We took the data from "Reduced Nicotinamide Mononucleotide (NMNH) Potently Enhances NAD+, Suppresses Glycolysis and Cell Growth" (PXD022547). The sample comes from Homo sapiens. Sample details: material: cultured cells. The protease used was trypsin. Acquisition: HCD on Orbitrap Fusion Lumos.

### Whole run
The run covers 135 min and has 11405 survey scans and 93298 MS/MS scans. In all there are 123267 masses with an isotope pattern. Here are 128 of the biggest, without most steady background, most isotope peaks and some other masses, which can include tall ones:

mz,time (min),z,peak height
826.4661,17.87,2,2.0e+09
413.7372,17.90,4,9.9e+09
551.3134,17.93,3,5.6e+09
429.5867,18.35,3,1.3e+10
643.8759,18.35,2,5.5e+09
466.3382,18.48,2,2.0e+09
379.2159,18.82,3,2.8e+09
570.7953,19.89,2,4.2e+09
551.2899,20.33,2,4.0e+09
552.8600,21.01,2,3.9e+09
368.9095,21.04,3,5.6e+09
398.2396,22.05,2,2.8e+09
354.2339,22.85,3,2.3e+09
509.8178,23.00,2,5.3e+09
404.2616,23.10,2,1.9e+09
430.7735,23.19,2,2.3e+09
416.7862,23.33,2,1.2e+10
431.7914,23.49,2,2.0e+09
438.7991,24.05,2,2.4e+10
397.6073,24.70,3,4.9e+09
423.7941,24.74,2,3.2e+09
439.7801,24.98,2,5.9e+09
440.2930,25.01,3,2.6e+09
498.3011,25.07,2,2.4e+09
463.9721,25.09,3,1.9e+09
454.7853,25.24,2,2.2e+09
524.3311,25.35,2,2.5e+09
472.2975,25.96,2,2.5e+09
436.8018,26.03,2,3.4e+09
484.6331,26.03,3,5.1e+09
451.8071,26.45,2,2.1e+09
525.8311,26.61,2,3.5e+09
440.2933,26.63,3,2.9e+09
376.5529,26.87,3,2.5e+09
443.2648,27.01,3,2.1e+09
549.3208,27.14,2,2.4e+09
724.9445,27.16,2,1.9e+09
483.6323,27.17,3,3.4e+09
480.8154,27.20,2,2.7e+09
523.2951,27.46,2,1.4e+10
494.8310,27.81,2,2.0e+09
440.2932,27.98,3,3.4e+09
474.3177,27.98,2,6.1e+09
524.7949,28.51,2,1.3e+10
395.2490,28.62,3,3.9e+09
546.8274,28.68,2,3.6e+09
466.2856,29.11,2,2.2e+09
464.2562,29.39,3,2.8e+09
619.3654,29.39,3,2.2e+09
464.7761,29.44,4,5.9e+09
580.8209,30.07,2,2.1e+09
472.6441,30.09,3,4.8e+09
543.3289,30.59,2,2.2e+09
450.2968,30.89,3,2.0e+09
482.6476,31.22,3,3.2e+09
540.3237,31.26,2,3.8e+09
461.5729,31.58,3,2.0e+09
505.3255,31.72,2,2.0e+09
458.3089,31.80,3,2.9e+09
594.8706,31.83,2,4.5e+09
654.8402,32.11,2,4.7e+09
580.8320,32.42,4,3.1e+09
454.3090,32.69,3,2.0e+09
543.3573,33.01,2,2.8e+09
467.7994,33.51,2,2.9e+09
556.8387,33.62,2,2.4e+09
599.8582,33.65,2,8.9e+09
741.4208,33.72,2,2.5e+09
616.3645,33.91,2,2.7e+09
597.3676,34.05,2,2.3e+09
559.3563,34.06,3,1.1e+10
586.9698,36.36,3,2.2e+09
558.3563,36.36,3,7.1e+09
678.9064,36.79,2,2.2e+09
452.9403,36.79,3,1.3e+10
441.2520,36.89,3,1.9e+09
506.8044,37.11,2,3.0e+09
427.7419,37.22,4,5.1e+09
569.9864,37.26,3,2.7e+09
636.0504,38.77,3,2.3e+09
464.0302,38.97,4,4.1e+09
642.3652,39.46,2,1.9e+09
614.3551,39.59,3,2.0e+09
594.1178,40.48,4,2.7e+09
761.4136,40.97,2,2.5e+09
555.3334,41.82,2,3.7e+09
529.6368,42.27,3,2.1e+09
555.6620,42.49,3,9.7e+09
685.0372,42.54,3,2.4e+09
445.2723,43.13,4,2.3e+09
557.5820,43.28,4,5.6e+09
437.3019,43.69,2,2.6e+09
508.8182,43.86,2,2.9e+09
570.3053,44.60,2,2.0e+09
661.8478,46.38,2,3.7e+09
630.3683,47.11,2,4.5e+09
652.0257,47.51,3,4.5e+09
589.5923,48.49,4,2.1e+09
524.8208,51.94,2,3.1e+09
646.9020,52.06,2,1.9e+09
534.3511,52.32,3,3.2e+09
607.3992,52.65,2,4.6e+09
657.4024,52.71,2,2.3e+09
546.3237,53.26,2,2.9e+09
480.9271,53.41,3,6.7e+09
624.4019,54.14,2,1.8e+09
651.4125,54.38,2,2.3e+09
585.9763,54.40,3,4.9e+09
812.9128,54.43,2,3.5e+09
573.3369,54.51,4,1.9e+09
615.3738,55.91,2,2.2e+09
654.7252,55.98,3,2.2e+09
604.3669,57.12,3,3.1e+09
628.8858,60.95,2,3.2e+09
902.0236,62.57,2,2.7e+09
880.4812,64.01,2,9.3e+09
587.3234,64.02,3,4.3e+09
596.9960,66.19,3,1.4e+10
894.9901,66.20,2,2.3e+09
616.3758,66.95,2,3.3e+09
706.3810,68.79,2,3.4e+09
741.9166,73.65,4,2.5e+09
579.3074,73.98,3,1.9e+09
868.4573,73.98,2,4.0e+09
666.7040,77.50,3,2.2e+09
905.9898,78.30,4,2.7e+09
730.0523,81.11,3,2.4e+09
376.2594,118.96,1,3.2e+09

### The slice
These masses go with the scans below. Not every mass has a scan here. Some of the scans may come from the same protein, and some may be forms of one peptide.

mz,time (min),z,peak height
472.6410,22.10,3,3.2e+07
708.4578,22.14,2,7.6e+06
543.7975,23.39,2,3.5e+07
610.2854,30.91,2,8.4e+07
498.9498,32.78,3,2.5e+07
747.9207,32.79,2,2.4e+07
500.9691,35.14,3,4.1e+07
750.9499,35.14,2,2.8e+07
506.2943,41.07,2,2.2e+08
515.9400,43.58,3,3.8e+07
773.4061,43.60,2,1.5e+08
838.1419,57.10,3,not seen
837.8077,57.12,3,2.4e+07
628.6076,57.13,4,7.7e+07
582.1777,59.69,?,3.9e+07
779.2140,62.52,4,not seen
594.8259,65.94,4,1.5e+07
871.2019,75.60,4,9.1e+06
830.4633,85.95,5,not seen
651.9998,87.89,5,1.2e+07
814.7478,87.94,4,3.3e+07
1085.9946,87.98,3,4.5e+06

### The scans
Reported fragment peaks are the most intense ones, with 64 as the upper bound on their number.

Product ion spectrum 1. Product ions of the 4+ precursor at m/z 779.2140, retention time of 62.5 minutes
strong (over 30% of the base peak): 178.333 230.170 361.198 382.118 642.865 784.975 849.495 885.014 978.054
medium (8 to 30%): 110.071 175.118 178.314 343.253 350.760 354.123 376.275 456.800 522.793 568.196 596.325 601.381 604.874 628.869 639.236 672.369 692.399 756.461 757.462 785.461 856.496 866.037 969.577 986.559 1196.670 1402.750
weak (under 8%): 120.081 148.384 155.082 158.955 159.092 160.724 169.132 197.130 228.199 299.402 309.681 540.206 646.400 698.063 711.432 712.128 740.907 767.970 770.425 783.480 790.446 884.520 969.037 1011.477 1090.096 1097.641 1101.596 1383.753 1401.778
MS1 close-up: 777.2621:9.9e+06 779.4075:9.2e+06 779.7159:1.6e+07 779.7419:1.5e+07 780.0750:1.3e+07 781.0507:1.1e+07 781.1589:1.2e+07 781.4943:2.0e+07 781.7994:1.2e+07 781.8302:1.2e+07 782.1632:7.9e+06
First choice: [TMT6plex]-LK[TMT6plex]PDEGGEVPVLNVSYK[TMT6plex]PQK[TMT6plex] (99%)
Source protein: ATP-binding cassette sub-family E member 1 (ABCE1, P61221)
Fragment ions: 376.275 [y1], 601.381 [y3], 604.874 [y6++], 711.432 [y8++], 767.970 [y9++], 866.037 [y11++], 343.253 [b1], 350.760 [b2++], 456.800 [b4++], 642.865 [b8++], 692.399 [b9++], 230.170 [tag ion]

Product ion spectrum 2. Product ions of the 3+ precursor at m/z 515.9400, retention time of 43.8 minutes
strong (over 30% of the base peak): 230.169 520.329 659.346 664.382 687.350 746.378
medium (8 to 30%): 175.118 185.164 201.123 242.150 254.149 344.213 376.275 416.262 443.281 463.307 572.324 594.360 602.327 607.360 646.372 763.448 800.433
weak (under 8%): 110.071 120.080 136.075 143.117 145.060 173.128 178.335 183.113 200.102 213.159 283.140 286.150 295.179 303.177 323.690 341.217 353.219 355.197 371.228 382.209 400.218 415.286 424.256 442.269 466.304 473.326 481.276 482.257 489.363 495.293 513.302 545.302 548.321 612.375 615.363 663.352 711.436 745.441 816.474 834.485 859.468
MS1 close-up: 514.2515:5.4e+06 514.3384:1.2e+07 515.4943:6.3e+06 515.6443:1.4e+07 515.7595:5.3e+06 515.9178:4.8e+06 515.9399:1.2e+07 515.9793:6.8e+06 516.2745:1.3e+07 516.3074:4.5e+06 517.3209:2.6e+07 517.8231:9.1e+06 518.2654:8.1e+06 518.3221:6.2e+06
First choice: [TMT6plex]-NVEDLSGGELQR (99%)
Source protein: ATP-binding cassette sub-family E member 1 (ABCE1, P61221)
Fragment ions: 175.118 [y1], 303.177 [y2], 416.262 [y3], 545.302 [y4], 602.327 [y5], 659.346 [y6], 746.378 [y7], 859.468 [y8], 344.213 [b1], 443.281 [b2], 572.324 [b3], 687.350 [b4], 800.433 [b5], 286.150 [y2-NH3], 415.286 [a2], 145.060 [int. SG], 173.128 [int. LS-CO], 183.113 [int. LS-H2O], 201.123 [int. LS], 242.150 [int. LQ], 230.169 [tag ion]

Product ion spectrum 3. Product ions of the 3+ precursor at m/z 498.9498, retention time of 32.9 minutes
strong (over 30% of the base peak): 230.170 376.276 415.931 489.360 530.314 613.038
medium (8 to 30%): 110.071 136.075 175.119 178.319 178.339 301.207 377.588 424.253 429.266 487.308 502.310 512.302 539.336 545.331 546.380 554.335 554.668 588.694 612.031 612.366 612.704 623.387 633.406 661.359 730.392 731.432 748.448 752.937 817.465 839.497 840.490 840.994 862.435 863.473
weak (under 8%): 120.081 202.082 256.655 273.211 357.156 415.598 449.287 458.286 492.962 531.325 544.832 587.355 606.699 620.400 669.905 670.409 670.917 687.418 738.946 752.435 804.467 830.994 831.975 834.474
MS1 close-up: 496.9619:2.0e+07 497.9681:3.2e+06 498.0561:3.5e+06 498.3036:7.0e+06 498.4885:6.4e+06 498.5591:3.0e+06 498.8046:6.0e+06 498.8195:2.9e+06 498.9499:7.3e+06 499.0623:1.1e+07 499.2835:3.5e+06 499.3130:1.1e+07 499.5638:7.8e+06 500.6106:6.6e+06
First choice: [TMT6plex]-AQTMSNSGIK[TMT6plex] (99%)
Source protein: Aminoacyl tRNA synthase complex-interacting multifunctional protein 1 (AIMP1, Q12904)
Fragment ions: 376.276 [y1], 489.360 [y2], 546.380 [y3], 633.406 [y4], 301.207 [b1], 429.266 [b2], 530.314 [b3], 661.359 [b4], 862.435 [b6], 817.465 [y6-NH3], 512.302 [b3-H2O], 273.211 [a1], 230.170 [tag ion]

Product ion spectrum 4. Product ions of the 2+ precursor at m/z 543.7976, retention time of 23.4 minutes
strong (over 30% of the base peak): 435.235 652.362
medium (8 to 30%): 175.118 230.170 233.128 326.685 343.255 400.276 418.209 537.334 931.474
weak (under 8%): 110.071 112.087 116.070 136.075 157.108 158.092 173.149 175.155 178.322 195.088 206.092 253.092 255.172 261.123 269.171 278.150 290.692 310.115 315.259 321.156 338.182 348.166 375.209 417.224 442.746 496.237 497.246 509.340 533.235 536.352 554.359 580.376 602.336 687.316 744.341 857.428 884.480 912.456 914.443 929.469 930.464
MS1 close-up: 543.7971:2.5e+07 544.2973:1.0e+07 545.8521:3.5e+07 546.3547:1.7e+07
First choice: [TMT6plex]-LGHDPYR (99%)
Source protein: Protein SON (SON, P18583)
Fragment ions: 175.118 [y1], 338.182 [y2], 435.235 [y3], 687.316 [y5], 744.341 [y6], 343.255 [b1], 400.276 [b2], 537.334 [b3], 652.362 [b4], 326.685 [b4++], 375.209 [b5++], 157.108 [y1-H2O], 158.092 [y1-NH3], 321.156 [y2-NH3], 417.224 [y3-H2O], 418.209 [y3-NH3], 533.235 [y4-NH3], 315.259 [a1], 509.340 [a3], 195.088 [int. GH], 233.128 [int. PY-CO], 253.092 [int. HD], 261.123 [int. PY], 310.115 [int. GHD], 110.071 [H immonium], 112.087 [R-NH3 immonium], 136.075 [Y immonium], 230.170 [tag ion]

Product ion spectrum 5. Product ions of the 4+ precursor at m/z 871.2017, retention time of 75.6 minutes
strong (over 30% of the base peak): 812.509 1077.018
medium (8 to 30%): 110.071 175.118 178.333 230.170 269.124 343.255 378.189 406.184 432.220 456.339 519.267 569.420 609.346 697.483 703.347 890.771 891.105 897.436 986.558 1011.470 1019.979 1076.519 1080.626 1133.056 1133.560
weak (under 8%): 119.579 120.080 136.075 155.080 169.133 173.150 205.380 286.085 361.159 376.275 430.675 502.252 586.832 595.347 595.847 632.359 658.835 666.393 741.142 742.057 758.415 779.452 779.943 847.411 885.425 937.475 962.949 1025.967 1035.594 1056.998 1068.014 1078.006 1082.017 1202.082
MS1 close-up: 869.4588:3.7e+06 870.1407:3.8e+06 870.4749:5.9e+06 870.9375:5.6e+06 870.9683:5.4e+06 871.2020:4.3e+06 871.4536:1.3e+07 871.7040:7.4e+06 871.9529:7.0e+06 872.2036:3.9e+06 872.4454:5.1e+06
First choice: [TMT6plex]-LLLQDPGNHLINMTSSTTLNLSADRDAGER (99%)
Source protein: Ubiquitin conjugation factor E4 A (UBE4A, Q14139)
Fragment ions: 175.118 [y1], 432.220 [y4], 703.347 [y6], 658.835 [y12++], 897.436 [y17++], 962.949 [y18++], 1019.979 [y19++], 1076.519 [y20++], 1133.056 [y21++], 890.771 [y25+++], 343.255 [b1], 456.339 [b2], 569.420 [b3], 697.483 [b4], 812.509 [b5], 1080.626 [b8], 609.346 [b9++], 779.452 [b12++], 1011.470 [y19-NH3++], 1068.014 [y20-NH3++], 155.080 [int. PG], 269.124 [int. PGN], 406.184 [int. PGNH], 519.267 [int. PGNHL], 110.071 [H immonium], 230.170 [tag ion], 891.105 [y25+++ 13C], 1077.018 [y20++ 13C], 1133.560 [y21++ 13C]

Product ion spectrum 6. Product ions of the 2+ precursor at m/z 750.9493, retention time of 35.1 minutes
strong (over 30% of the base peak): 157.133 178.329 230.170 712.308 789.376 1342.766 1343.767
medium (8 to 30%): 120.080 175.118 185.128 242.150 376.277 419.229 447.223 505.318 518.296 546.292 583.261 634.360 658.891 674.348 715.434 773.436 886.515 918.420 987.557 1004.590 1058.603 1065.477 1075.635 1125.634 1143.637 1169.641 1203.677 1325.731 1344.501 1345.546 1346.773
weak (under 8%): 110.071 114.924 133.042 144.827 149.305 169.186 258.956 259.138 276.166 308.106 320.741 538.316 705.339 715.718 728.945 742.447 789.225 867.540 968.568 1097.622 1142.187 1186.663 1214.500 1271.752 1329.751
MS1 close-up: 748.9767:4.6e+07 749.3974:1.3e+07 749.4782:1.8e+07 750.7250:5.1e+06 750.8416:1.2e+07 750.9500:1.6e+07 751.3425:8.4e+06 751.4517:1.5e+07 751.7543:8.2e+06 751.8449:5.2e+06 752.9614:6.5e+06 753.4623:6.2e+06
First choice: AILQATLREEK[TMT6plex] (99%)
Source protein: Aminoacyl tRNA synthase complex-interacting multifunctional protein 1 (AIMP1, Q12904)
Fragment ions: 376.277 [y1], 505.318 [y2], 634.360 [y3], 1004.590 [y6], 1075.635 [y7], 538.316 [y7++], 1203.677 [y8], 658.891 [y9++], 715.434 [y10++], 185.128 [b2], 867.540 [b8], 1125.634 [b10], 773.436 [y4-NH3], 886.515 [y5-NH3], 987.557 [y6-NH3], 1058.603 [y7-NH3], 1186.663 [y8-NH3], 157.133 [a2], 742.447 [precursor-NH3++], 230.170 [tag ion]

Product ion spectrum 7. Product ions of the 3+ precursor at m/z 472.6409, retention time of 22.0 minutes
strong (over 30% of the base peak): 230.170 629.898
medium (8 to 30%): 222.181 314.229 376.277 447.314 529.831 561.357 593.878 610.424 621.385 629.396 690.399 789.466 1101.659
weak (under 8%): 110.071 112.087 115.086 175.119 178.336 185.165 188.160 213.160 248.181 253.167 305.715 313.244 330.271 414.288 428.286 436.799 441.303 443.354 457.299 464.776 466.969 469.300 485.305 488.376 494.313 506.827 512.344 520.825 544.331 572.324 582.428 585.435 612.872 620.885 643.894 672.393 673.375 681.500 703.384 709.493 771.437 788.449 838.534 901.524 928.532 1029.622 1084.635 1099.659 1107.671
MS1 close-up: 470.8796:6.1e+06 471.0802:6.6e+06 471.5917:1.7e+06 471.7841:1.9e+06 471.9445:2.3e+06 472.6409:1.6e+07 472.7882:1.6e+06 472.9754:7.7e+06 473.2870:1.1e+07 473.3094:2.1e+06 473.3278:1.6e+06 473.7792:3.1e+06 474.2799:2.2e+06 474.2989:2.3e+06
First choice: [TMT6plex]-KLRVENAK[TMT6plex] (95%)
Source protein: Aminoacyl tRNA synthase complex-interacting multifunctional protein 1 (AIMP1, Q12904)
Fragment ions: 376.277 [y1], 447.314 [y2], 561.357 [y3], 690.399 [y4], 789.466 [y5], 529.831 [y7++], 314.229 [b3++], 428.286 [b5++], 485.305 [b6++], 520.825 [b7++], 544.331 [y3-NH3], 672.393 [y4-H2O], 673.375 [y4-NH3], 464.776 [y6-NH3++], 610.424 [b3-NH3], 305.715 [b3-NH3++], 709.493 [b4-NH3], 838.534 [b5-NH3], 330.271 [a1], 443.354 [a2], 466.969 [precursor-NH3+++], 112.087 [R-NH3 immonium], 230.170 [tag ion]

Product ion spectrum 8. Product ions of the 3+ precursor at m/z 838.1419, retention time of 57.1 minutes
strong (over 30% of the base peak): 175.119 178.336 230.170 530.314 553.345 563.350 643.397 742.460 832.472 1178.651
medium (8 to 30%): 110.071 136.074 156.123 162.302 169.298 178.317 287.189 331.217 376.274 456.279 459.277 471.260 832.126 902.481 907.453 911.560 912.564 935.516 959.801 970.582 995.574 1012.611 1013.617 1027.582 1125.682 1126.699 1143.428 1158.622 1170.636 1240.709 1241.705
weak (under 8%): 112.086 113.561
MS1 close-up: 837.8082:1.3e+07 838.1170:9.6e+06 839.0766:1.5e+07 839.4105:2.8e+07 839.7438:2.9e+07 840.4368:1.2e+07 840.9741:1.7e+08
First choice: [TMT6plex]-TQAIVC[Carbamidomethyl]QQLDLTHLK[TMT6plex]ER selected as M+1 (99%)
Source protein: ATP-binding cassette sub-family E member 1 (ABCE1, P61221)
Fragment ions: 175.119 [y1], 911.560 [y5], 456.279 [y5++], 1012.611 [y6], 1125.682 [y7], 563.350 [y7++], 1240.709 [y8], 331.217 [b1], 459.277 [b2], 530.314 [b3], 643.397 [b4], 742.460 [b5], 902.481 [b6], 1158.622 [b8], 995.574 [y6-NH3], 832.126 [precursor-NH3+++], 110.071 [H immonium], 112.086 [R-NH3 immonium], 230.170 [tag ion], 912.564 [y5 13C], 1013.617 [y6 13C], 1241.705 [y8 13C]

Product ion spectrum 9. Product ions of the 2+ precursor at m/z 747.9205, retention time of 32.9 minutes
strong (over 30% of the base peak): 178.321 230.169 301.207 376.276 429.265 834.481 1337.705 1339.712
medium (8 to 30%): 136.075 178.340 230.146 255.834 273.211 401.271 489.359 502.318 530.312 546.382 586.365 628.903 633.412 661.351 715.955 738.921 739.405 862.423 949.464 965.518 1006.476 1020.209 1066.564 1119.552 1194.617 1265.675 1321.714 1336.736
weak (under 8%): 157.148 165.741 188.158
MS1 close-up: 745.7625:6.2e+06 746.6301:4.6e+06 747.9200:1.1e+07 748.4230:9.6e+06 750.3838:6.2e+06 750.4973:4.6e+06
The same neutral mass as scan 3, in a different charge state and at about the same time. Recurring here: that scan's b2, b3, b4, b6, y1, y2, y3 and y4.
First choice: [TMT6plex]-AQTMSNSGIK[TMT6plex] (99%)
Source protein: Aminoacyl tRNA synthase complex-interacting multifunctional protein 1 (AIMP1, Q12904)
Fragment ions: 376.276 [y1], 489.359 [y2], 546.382 [y3], 633.412 [y4], 834.481 [y6], 965.518 [y7], 1066.564 [y8], 1194.617 [y9], 301.207 [b1], 429.265 [b2], 530.312 [b3], 661.351 [b4], 862.423 [b6], 949.464 [b7], 1006.476 [b8], 1119.552 [b9], 273.211 [a1], 401.271 [a2], 502.318 [a3], 738.921 [precursor-H2O++], 739.405 [precursor-NH3++], 230.169 [tag ion]

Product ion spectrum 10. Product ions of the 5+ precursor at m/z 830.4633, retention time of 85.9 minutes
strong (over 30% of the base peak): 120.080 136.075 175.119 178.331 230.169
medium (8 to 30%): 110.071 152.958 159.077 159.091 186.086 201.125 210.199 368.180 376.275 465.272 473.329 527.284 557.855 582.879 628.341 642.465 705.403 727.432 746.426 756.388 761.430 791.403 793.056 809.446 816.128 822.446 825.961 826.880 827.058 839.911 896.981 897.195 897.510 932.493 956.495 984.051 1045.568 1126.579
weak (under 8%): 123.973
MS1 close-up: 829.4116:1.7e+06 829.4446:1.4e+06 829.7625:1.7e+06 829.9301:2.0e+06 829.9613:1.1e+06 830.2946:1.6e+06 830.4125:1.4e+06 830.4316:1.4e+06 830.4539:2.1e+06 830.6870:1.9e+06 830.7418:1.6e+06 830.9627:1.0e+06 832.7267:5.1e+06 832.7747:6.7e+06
First choice: unknown

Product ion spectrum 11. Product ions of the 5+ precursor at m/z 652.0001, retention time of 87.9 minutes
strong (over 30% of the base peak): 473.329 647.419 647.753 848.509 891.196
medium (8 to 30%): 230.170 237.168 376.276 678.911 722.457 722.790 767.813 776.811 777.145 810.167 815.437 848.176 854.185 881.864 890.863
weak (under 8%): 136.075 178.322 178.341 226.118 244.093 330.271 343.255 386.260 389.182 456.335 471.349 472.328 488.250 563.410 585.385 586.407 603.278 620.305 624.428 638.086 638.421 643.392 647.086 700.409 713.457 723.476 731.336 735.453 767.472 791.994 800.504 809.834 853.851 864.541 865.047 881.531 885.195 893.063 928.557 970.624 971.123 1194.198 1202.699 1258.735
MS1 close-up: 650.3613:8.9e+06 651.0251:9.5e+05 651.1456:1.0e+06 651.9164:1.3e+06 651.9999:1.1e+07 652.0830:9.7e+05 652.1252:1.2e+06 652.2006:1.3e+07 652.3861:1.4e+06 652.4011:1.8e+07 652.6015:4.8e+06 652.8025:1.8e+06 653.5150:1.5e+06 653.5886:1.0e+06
First choice: [TMT6plex]-ILEDDLK[TMT6plex]AIIK[TMT6plex]PQYVDQIPK[TMT6plex] (99%)
Source protein: ATP-binding cassette sub-family E member 1 (ABCE1, P61221)
Fragment ions: 376.276 [y1], 473.329 [y2], 237.168 [y2++], 343.255 [b1], 456.335 [b2], 585.385 [b3], 700.409 [b4], 815.437 [b5], 643.392 [b7++], 678.911 [b8++], 735.453 [b9++], 791.994 [b10++], 970.624 [b11++], 647.419 [b11+++], 722.457 [b13+++], 776.811 [b14+++], 809.834 [b15+++], 848.176 [b16+++], 890.863 [b17+++], 226.118 [int. PQ], 244.093 [int. DQ], 389.182 [int. PQY], 471.349 [int. LK[TMT6plex]], 488.250 [int. PQYV], 603.278 [int. PQYVD], 731.336 [int. PQYVDQ], 136.075 [Y immonium], 230.170 [tag ion], 647.753 [b11+++ 13C], 722.790 [b13+++ 13C], 777.145 [b14+++ 13C], 848.509 [b16+++ 13C], 891.196 [b17+++ 13C], 971.123 [b11++ 13C]

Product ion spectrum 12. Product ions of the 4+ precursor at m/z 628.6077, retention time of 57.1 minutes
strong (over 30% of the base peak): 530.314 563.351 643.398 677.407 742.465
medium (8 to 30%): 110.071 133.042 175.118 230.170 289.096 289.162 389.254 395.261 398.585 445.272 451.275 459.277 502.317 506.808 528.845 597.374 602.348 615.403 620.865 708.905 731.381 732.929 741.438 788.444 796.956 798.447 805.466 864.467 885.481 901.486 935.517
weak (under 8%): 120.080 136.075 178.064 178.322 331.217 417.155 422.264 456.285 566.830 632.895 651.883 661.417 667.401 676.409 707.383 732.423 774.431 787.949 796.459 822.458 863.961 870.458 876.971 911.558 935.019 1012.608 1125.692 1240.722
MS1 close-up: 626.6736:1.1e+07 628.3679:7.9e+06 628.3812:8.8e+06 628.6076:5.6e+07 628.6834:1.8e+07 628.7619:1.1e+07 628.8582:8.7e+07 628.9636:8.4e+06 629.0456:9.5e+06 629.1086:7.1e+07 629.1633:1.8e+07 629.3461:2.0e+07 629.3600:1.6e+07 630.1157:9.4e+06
First choice: [TMT6plex]-TQAIVC[Carbamidomethyl]QQLDLTHLK[TMT6plex]ER (99%)
Source protein: ATP-binding cassette sub-family E member 1 (ABCE1, P61221)
Fragment ions: 175.118 [y1], 661.417 [y3], 911.558 [y5], 456.285 [y5++], 1012.608 [y6], 506.808 [y6++], 1125.692 [y7], 563.351 [y7++], 1240.722 [y8], 620.865 [y8++], 677.407 [y9++], 741.438 [y10++], 805.466 [y11++], 885.481 [y12++], 935.019 [y13++], 331.217 [b1], 459.277 [b2], 530.314 [b3], 643.398 [b4], 742.465 [b5], 732.423 [y10-H2O++], 732.929 [y10-NH3++], 796.459 [y11-H2O++], 796.956 [y11-NH3++], 876.971 [y12-NH3++], 502.317 [a3], 615.403 [a4], 289.096 [int. C[Carbamidomethyl]Q], 417.155 [int. C[Carbamidomethyl]QQ], 110.071 [H immonium], 133.042 [C(cam) immonium], 230.170 [tag ion], 935.517 [y13++ 13C]

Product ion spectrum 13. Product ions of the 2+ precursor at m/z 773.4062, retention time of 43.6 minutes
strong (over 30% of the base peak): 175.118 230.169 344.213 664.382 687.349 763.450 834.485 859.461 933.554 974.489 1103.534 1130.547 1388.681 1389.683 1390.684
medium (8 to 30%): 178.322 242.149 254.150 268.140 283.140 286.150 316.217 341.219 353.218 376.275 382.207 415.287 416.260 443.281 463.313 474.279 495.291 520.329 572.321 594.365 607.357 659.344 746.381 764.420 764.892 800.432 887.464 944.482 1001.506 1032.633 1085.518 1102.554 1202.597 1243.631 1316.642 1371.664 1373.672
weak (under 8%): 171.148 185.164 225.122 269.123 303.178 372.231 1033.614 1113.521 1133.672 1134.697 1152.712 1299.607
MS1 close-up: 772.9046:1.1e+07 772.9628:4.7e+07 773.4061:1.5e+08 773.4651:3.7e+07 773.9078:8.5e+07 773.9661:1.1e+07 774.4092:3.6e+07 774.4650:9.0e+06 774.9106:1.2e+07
The same neutral mass as scan 2, at another charge and at about the same time. Recurring here: scan 2's b4, b5, y1, y2, y3, y6, y7 and y8.
First choice: [TMT6plex]-NVEDLSGGELQR (99%)
Source protein: ATP-binding cassette sub-family E member 1 (ABCE1, P61221)
Fragment ions: 175.118 [y1], 303.178 [y2], 416.260 [y3], 659.344 [y6], 746.381 [y7], 859.461 [y8], 974.489 [y9], 1103.534 [y10], 1202.597 [y11], 344.213 [b1], 443.281 [b2], 572.321 [b3], 687.349 [b4], 800.432 [b5], 887.464 [b6], 944.482 [b7], 1001.506 [b8], 1130.547 [b9], 1243.631 [b10], 286.150 [y2-NH3], 1085.518 [y10-H2O], 1113.521 [b9-NH3], 316.217 [a1], 415.287 [a2], 1102.554 [a9], 764.892 [precursor-NH3++], 242.149 [int. LQ], 230.169 [tag ion]

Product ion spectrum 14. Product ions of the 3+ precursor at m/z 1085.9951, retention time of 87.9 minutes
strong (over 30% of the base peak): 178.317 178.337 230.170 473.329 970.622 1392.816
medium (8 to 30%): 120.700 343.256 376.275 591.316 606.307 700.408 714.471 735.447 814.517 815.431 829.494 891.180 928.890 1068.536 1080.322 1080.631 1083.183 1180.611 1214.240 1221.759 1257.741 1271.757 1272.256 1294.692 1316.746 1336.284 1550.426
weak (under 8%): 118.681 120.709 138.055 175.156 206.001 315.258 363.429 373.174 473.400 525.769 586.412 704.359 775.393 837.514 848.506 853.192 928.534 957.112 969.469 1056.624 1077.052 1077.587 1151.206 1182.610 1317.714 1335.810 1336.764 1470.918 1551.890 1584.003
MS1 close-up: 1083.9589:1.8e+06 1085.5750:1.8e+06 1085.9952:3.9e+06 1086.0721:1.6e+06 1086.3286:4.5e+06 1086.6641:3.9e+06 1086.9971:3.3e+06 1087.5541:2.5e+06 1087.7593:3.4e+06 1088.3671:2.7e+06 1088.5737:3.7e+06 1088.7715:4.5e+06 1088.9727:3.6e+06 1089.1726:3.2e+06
Same neutral mass as scan 11, at another charge and at about the same time. Recurring here: that scan's b1, b4, b5, b9++, b11++, y1 and y2.
First choice: [TMT6plex]-ILEDDLK[TMT6plex]AIIK[TMT6plex]PQYVDQIPK[TMT6plex] (99%)
Source protein: ATP-binding cassette sub-family E member 1 (ABCE1, P61221)
Fragment ions: 376.275 [y1], 473.329 [y2], 586.412 [y3], 714.471 [y4], 829.494 [y5], 1316.746 [y9], 837.514 [y10++], 1336.284 [y17++], 343.256 [b1], 700.408 [b4], 815.431 [b5], 928.534 [b6], 735.447 [b9++], 970.622 [b11++], 1083.183 [b13++], 1214.240 [b15++], 1271.757 [b16++], 1335.810 [b17++], 315.258 [a1], 1080.322 [precursor-NH3+++], 230.170 [tag ion], 1272.256 [b16++ 13C]

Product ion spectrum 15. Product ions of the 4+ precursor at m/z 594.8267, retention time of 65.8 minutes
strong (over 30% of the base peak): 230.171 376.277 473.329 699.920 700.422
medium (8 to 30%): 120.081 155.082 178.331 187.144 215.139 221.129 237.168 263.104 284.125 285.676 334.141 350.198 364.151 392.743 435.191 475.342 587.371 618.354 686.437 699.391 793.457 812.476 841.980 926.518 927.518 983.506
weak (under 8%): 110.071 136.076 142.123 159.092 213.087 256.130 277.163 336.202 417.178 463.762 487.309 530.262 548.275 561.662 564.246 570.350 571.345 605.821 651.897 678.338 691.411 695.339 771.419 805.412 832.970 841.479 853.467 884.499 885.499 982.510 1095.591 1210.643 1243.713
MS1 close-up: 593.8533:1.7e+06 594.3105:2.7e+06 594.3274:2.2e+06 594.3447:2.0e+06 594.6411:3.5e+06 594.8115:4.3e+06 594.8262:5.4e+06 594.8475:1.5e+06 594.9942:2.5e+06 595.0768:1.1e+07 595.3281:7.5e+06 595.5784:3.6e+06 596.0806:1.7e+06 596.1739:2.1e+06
First choice: ITFDAFPGEPDK[TMT6plex]ELNPK[TMT6plex] (90%)
Source protein: Aminoacyl tRNA synthase complex-interacting multifunctional protein 1 (AIMP1, Q12904)
Fragment ions: 376.277 [y1], 473.329 [y2], 237.168 [y2++], 587.371 [y3], 699.920 [y8++], 841.479 [y11++], 215.139 [b2], 548.275 [b5], 695.339 [b6], 570.350 [y3-NH3], 285.676 [y3-NH3++], 812.476 [y5-NH3], 691.411 [y8-NH3++], 832.970 [y11-NH3++], 530.262 [b5-H2O], 187.144 [a2], 155.082 [int. PG], 213.087 [int. PD], 263.104 [int. FD], 284.125 [int. PGE], 334.141 [int. FDA], 364.151 [int. TFD], 435.191 [int. TFDA], 487.309 [int. K[TMT6plex]E], 699.391 [int. EPDK[TMT6plex]], 853.467 [int. PGEPDK[TMT6plex]], 926.518 [int. PDK[TMT6plex]ELN], 120.081 [F immonium], 230.171 [tag ion], 700.422 [y8++ 13C], 927.518 [int. PDK[TMT6plex]ELN 13C]

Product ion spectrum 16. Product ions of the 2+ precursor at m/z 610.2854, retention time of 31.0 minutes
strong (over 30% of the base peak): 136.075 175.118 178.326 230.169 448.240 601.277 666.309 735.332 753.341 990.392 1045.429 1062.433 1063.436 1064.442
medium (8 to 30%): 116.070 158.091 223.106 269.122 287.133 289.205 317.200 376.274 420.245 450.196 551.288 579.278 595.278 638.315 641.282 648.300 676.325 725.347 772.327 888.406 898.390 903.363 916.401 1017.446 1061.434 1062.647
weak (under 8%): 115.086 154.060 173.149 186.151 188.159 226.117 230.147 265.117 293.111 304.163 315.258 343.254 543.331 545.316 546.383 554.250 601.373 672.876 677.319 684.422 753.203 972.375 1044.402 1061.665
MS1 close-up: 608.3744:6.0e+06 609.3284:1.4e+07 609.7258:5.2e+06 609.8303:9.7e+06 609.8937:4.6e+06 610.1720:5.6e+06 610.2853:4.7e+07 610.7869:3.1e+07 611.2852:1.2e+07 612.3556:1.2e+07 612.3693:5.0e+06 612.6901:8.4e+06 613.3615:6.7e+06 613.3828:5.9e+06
First choice: [TMT6plex]-SMMSSYER (99%)
Source protein: Protein SON (SON, P18583)
Fragment ions: 175.118 [y1], 304.163 [y2], 554.250 [y4], 641.282 [y5], 772.327 [y6], 903.363 [y7], 317.200 [b1], 448.240 [b2], 579.278 [b3], 666.309 [b4], 753.341 [b5], 916.401 [b6], 1045.429 [b7], 158.091 [y1-NH3], 287.133 [y2-NH3], 450.196 [y3-NH3], 269.122 [y4-NH3++], 648.300 [b4-H2O], 735.332 [b5-H2O], 898.390 [b6-H2O], 289.205 [a1], 420.245 [a2], 551.288 [a3], 638.315 [a4], 725.347 [a5], 888.406 [a6], 1017.446 [a7], 601.277 [precursor-H2O++], 265.117 [int. YE-CO], 293.111 [int. YE], 136.075 [Y immonium], 230.169 [tag ion]

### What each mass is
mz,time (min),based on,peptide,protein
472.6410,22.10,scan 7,[TMT6plex]-KLRVENAK[TMT6plex],AIMP1
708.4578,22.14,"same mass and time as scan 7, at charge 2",[TMT6plex]-KLRVENAK[TMT6plex],AIMP1
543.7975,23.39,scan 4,[TMT6plex]-LGHDPYR,SON
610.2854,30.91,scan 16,[TMT6plex]-SMMSSYER,SON
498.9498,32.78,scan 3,[TMT6plex]-AQTMSNSGIK[TMT6plex],AIMP1
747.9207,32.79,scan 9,[TMT6plex]-AQTMSNSGIK[TMT6plex],AIMP1
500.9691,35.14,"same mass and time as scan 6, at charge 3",AILQATLREEK[TMT6plex],AIMP1
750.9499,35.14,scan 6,AILQATLREEK[TMT6plex],AIMP1
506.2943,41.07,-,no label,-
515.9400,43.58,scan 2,[TMT6plex]-NVEDLSGGELQR,ABCE1
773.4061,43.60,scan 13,[TMT6plex]-NVEDLSGGELQR,ABCE1
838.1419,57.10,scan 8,[TMT6plex]-TQAIVC[Carbamidomethyl]QQLDLTHLK[TMT6plex]ER selected as M+1,ABCE1
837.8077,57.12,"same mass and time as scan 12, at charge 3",[TMT6plex]-TQAIVC[Carbamidomethyl]QQLDLTHLK[TMT6plex]ER,ABCE1
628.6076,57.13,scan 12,[TMT6plex]-TQAIVC[Carbamidomethyl]QQLDLTHLK[TMT6plex]ER,ABCE1
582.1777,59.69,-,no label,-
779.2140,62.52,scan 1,[TMT6plex]-LK[TMT6plex]PDEGGEVPVLNVSYK[TMT6plex]PQK[TMT6plex],ABCE1
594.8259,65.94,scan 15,ITFDAFPGEPDK[TMT6plex]ELNPK[TMT6plex],AIMP1
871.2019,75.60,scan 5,[TMT6plex]-LLLQDPGNHLINMTSSTTLNLSADRDAGER,UBE4A
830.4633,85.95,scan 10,no label,-
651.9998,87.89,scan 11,[TMT6plex]-ILEDDLK[TMT6plex]AIIK[TMT6plex]PQYVDQIPK[TMT6plex],ABCE1
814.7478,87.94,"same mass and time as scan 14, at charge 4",[TMT6plex]-ILEDDLK[TMT6plex]AIIK[TMT6plex]PQYVDQIPK[TMT6plex],ABCE1
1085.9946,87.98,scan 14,[TMT6plex]-ILEDDLK[TMT6plex]AIIK[TMT6plex]PQYVDQIPK[TMT6plex],ABCE1

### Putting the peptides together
- Scans 1, 2, 8, 11, 12, 13 and 14: 4 peptides of ATP-binding cassette sub-family E member 1 (ABCE1, P61221). These scans cover residues 159-178, 196-224 and 396-415 of its 599 residues.
- Scans 3, 6, 7, 9 and 15: 4 peptides of Aminoacyl tRNA synthase complex-interacting multifunctional protein 1 (AIMP1, Q12904). These scans cover residues 36-54, 251-267 and 303-312 of its 312 residues.
- Scans 4 and 16: 2 peptides of Protein SON (SON, P18583). These scans cover residues 930-936 and 1008-1015 of its 2426 residues.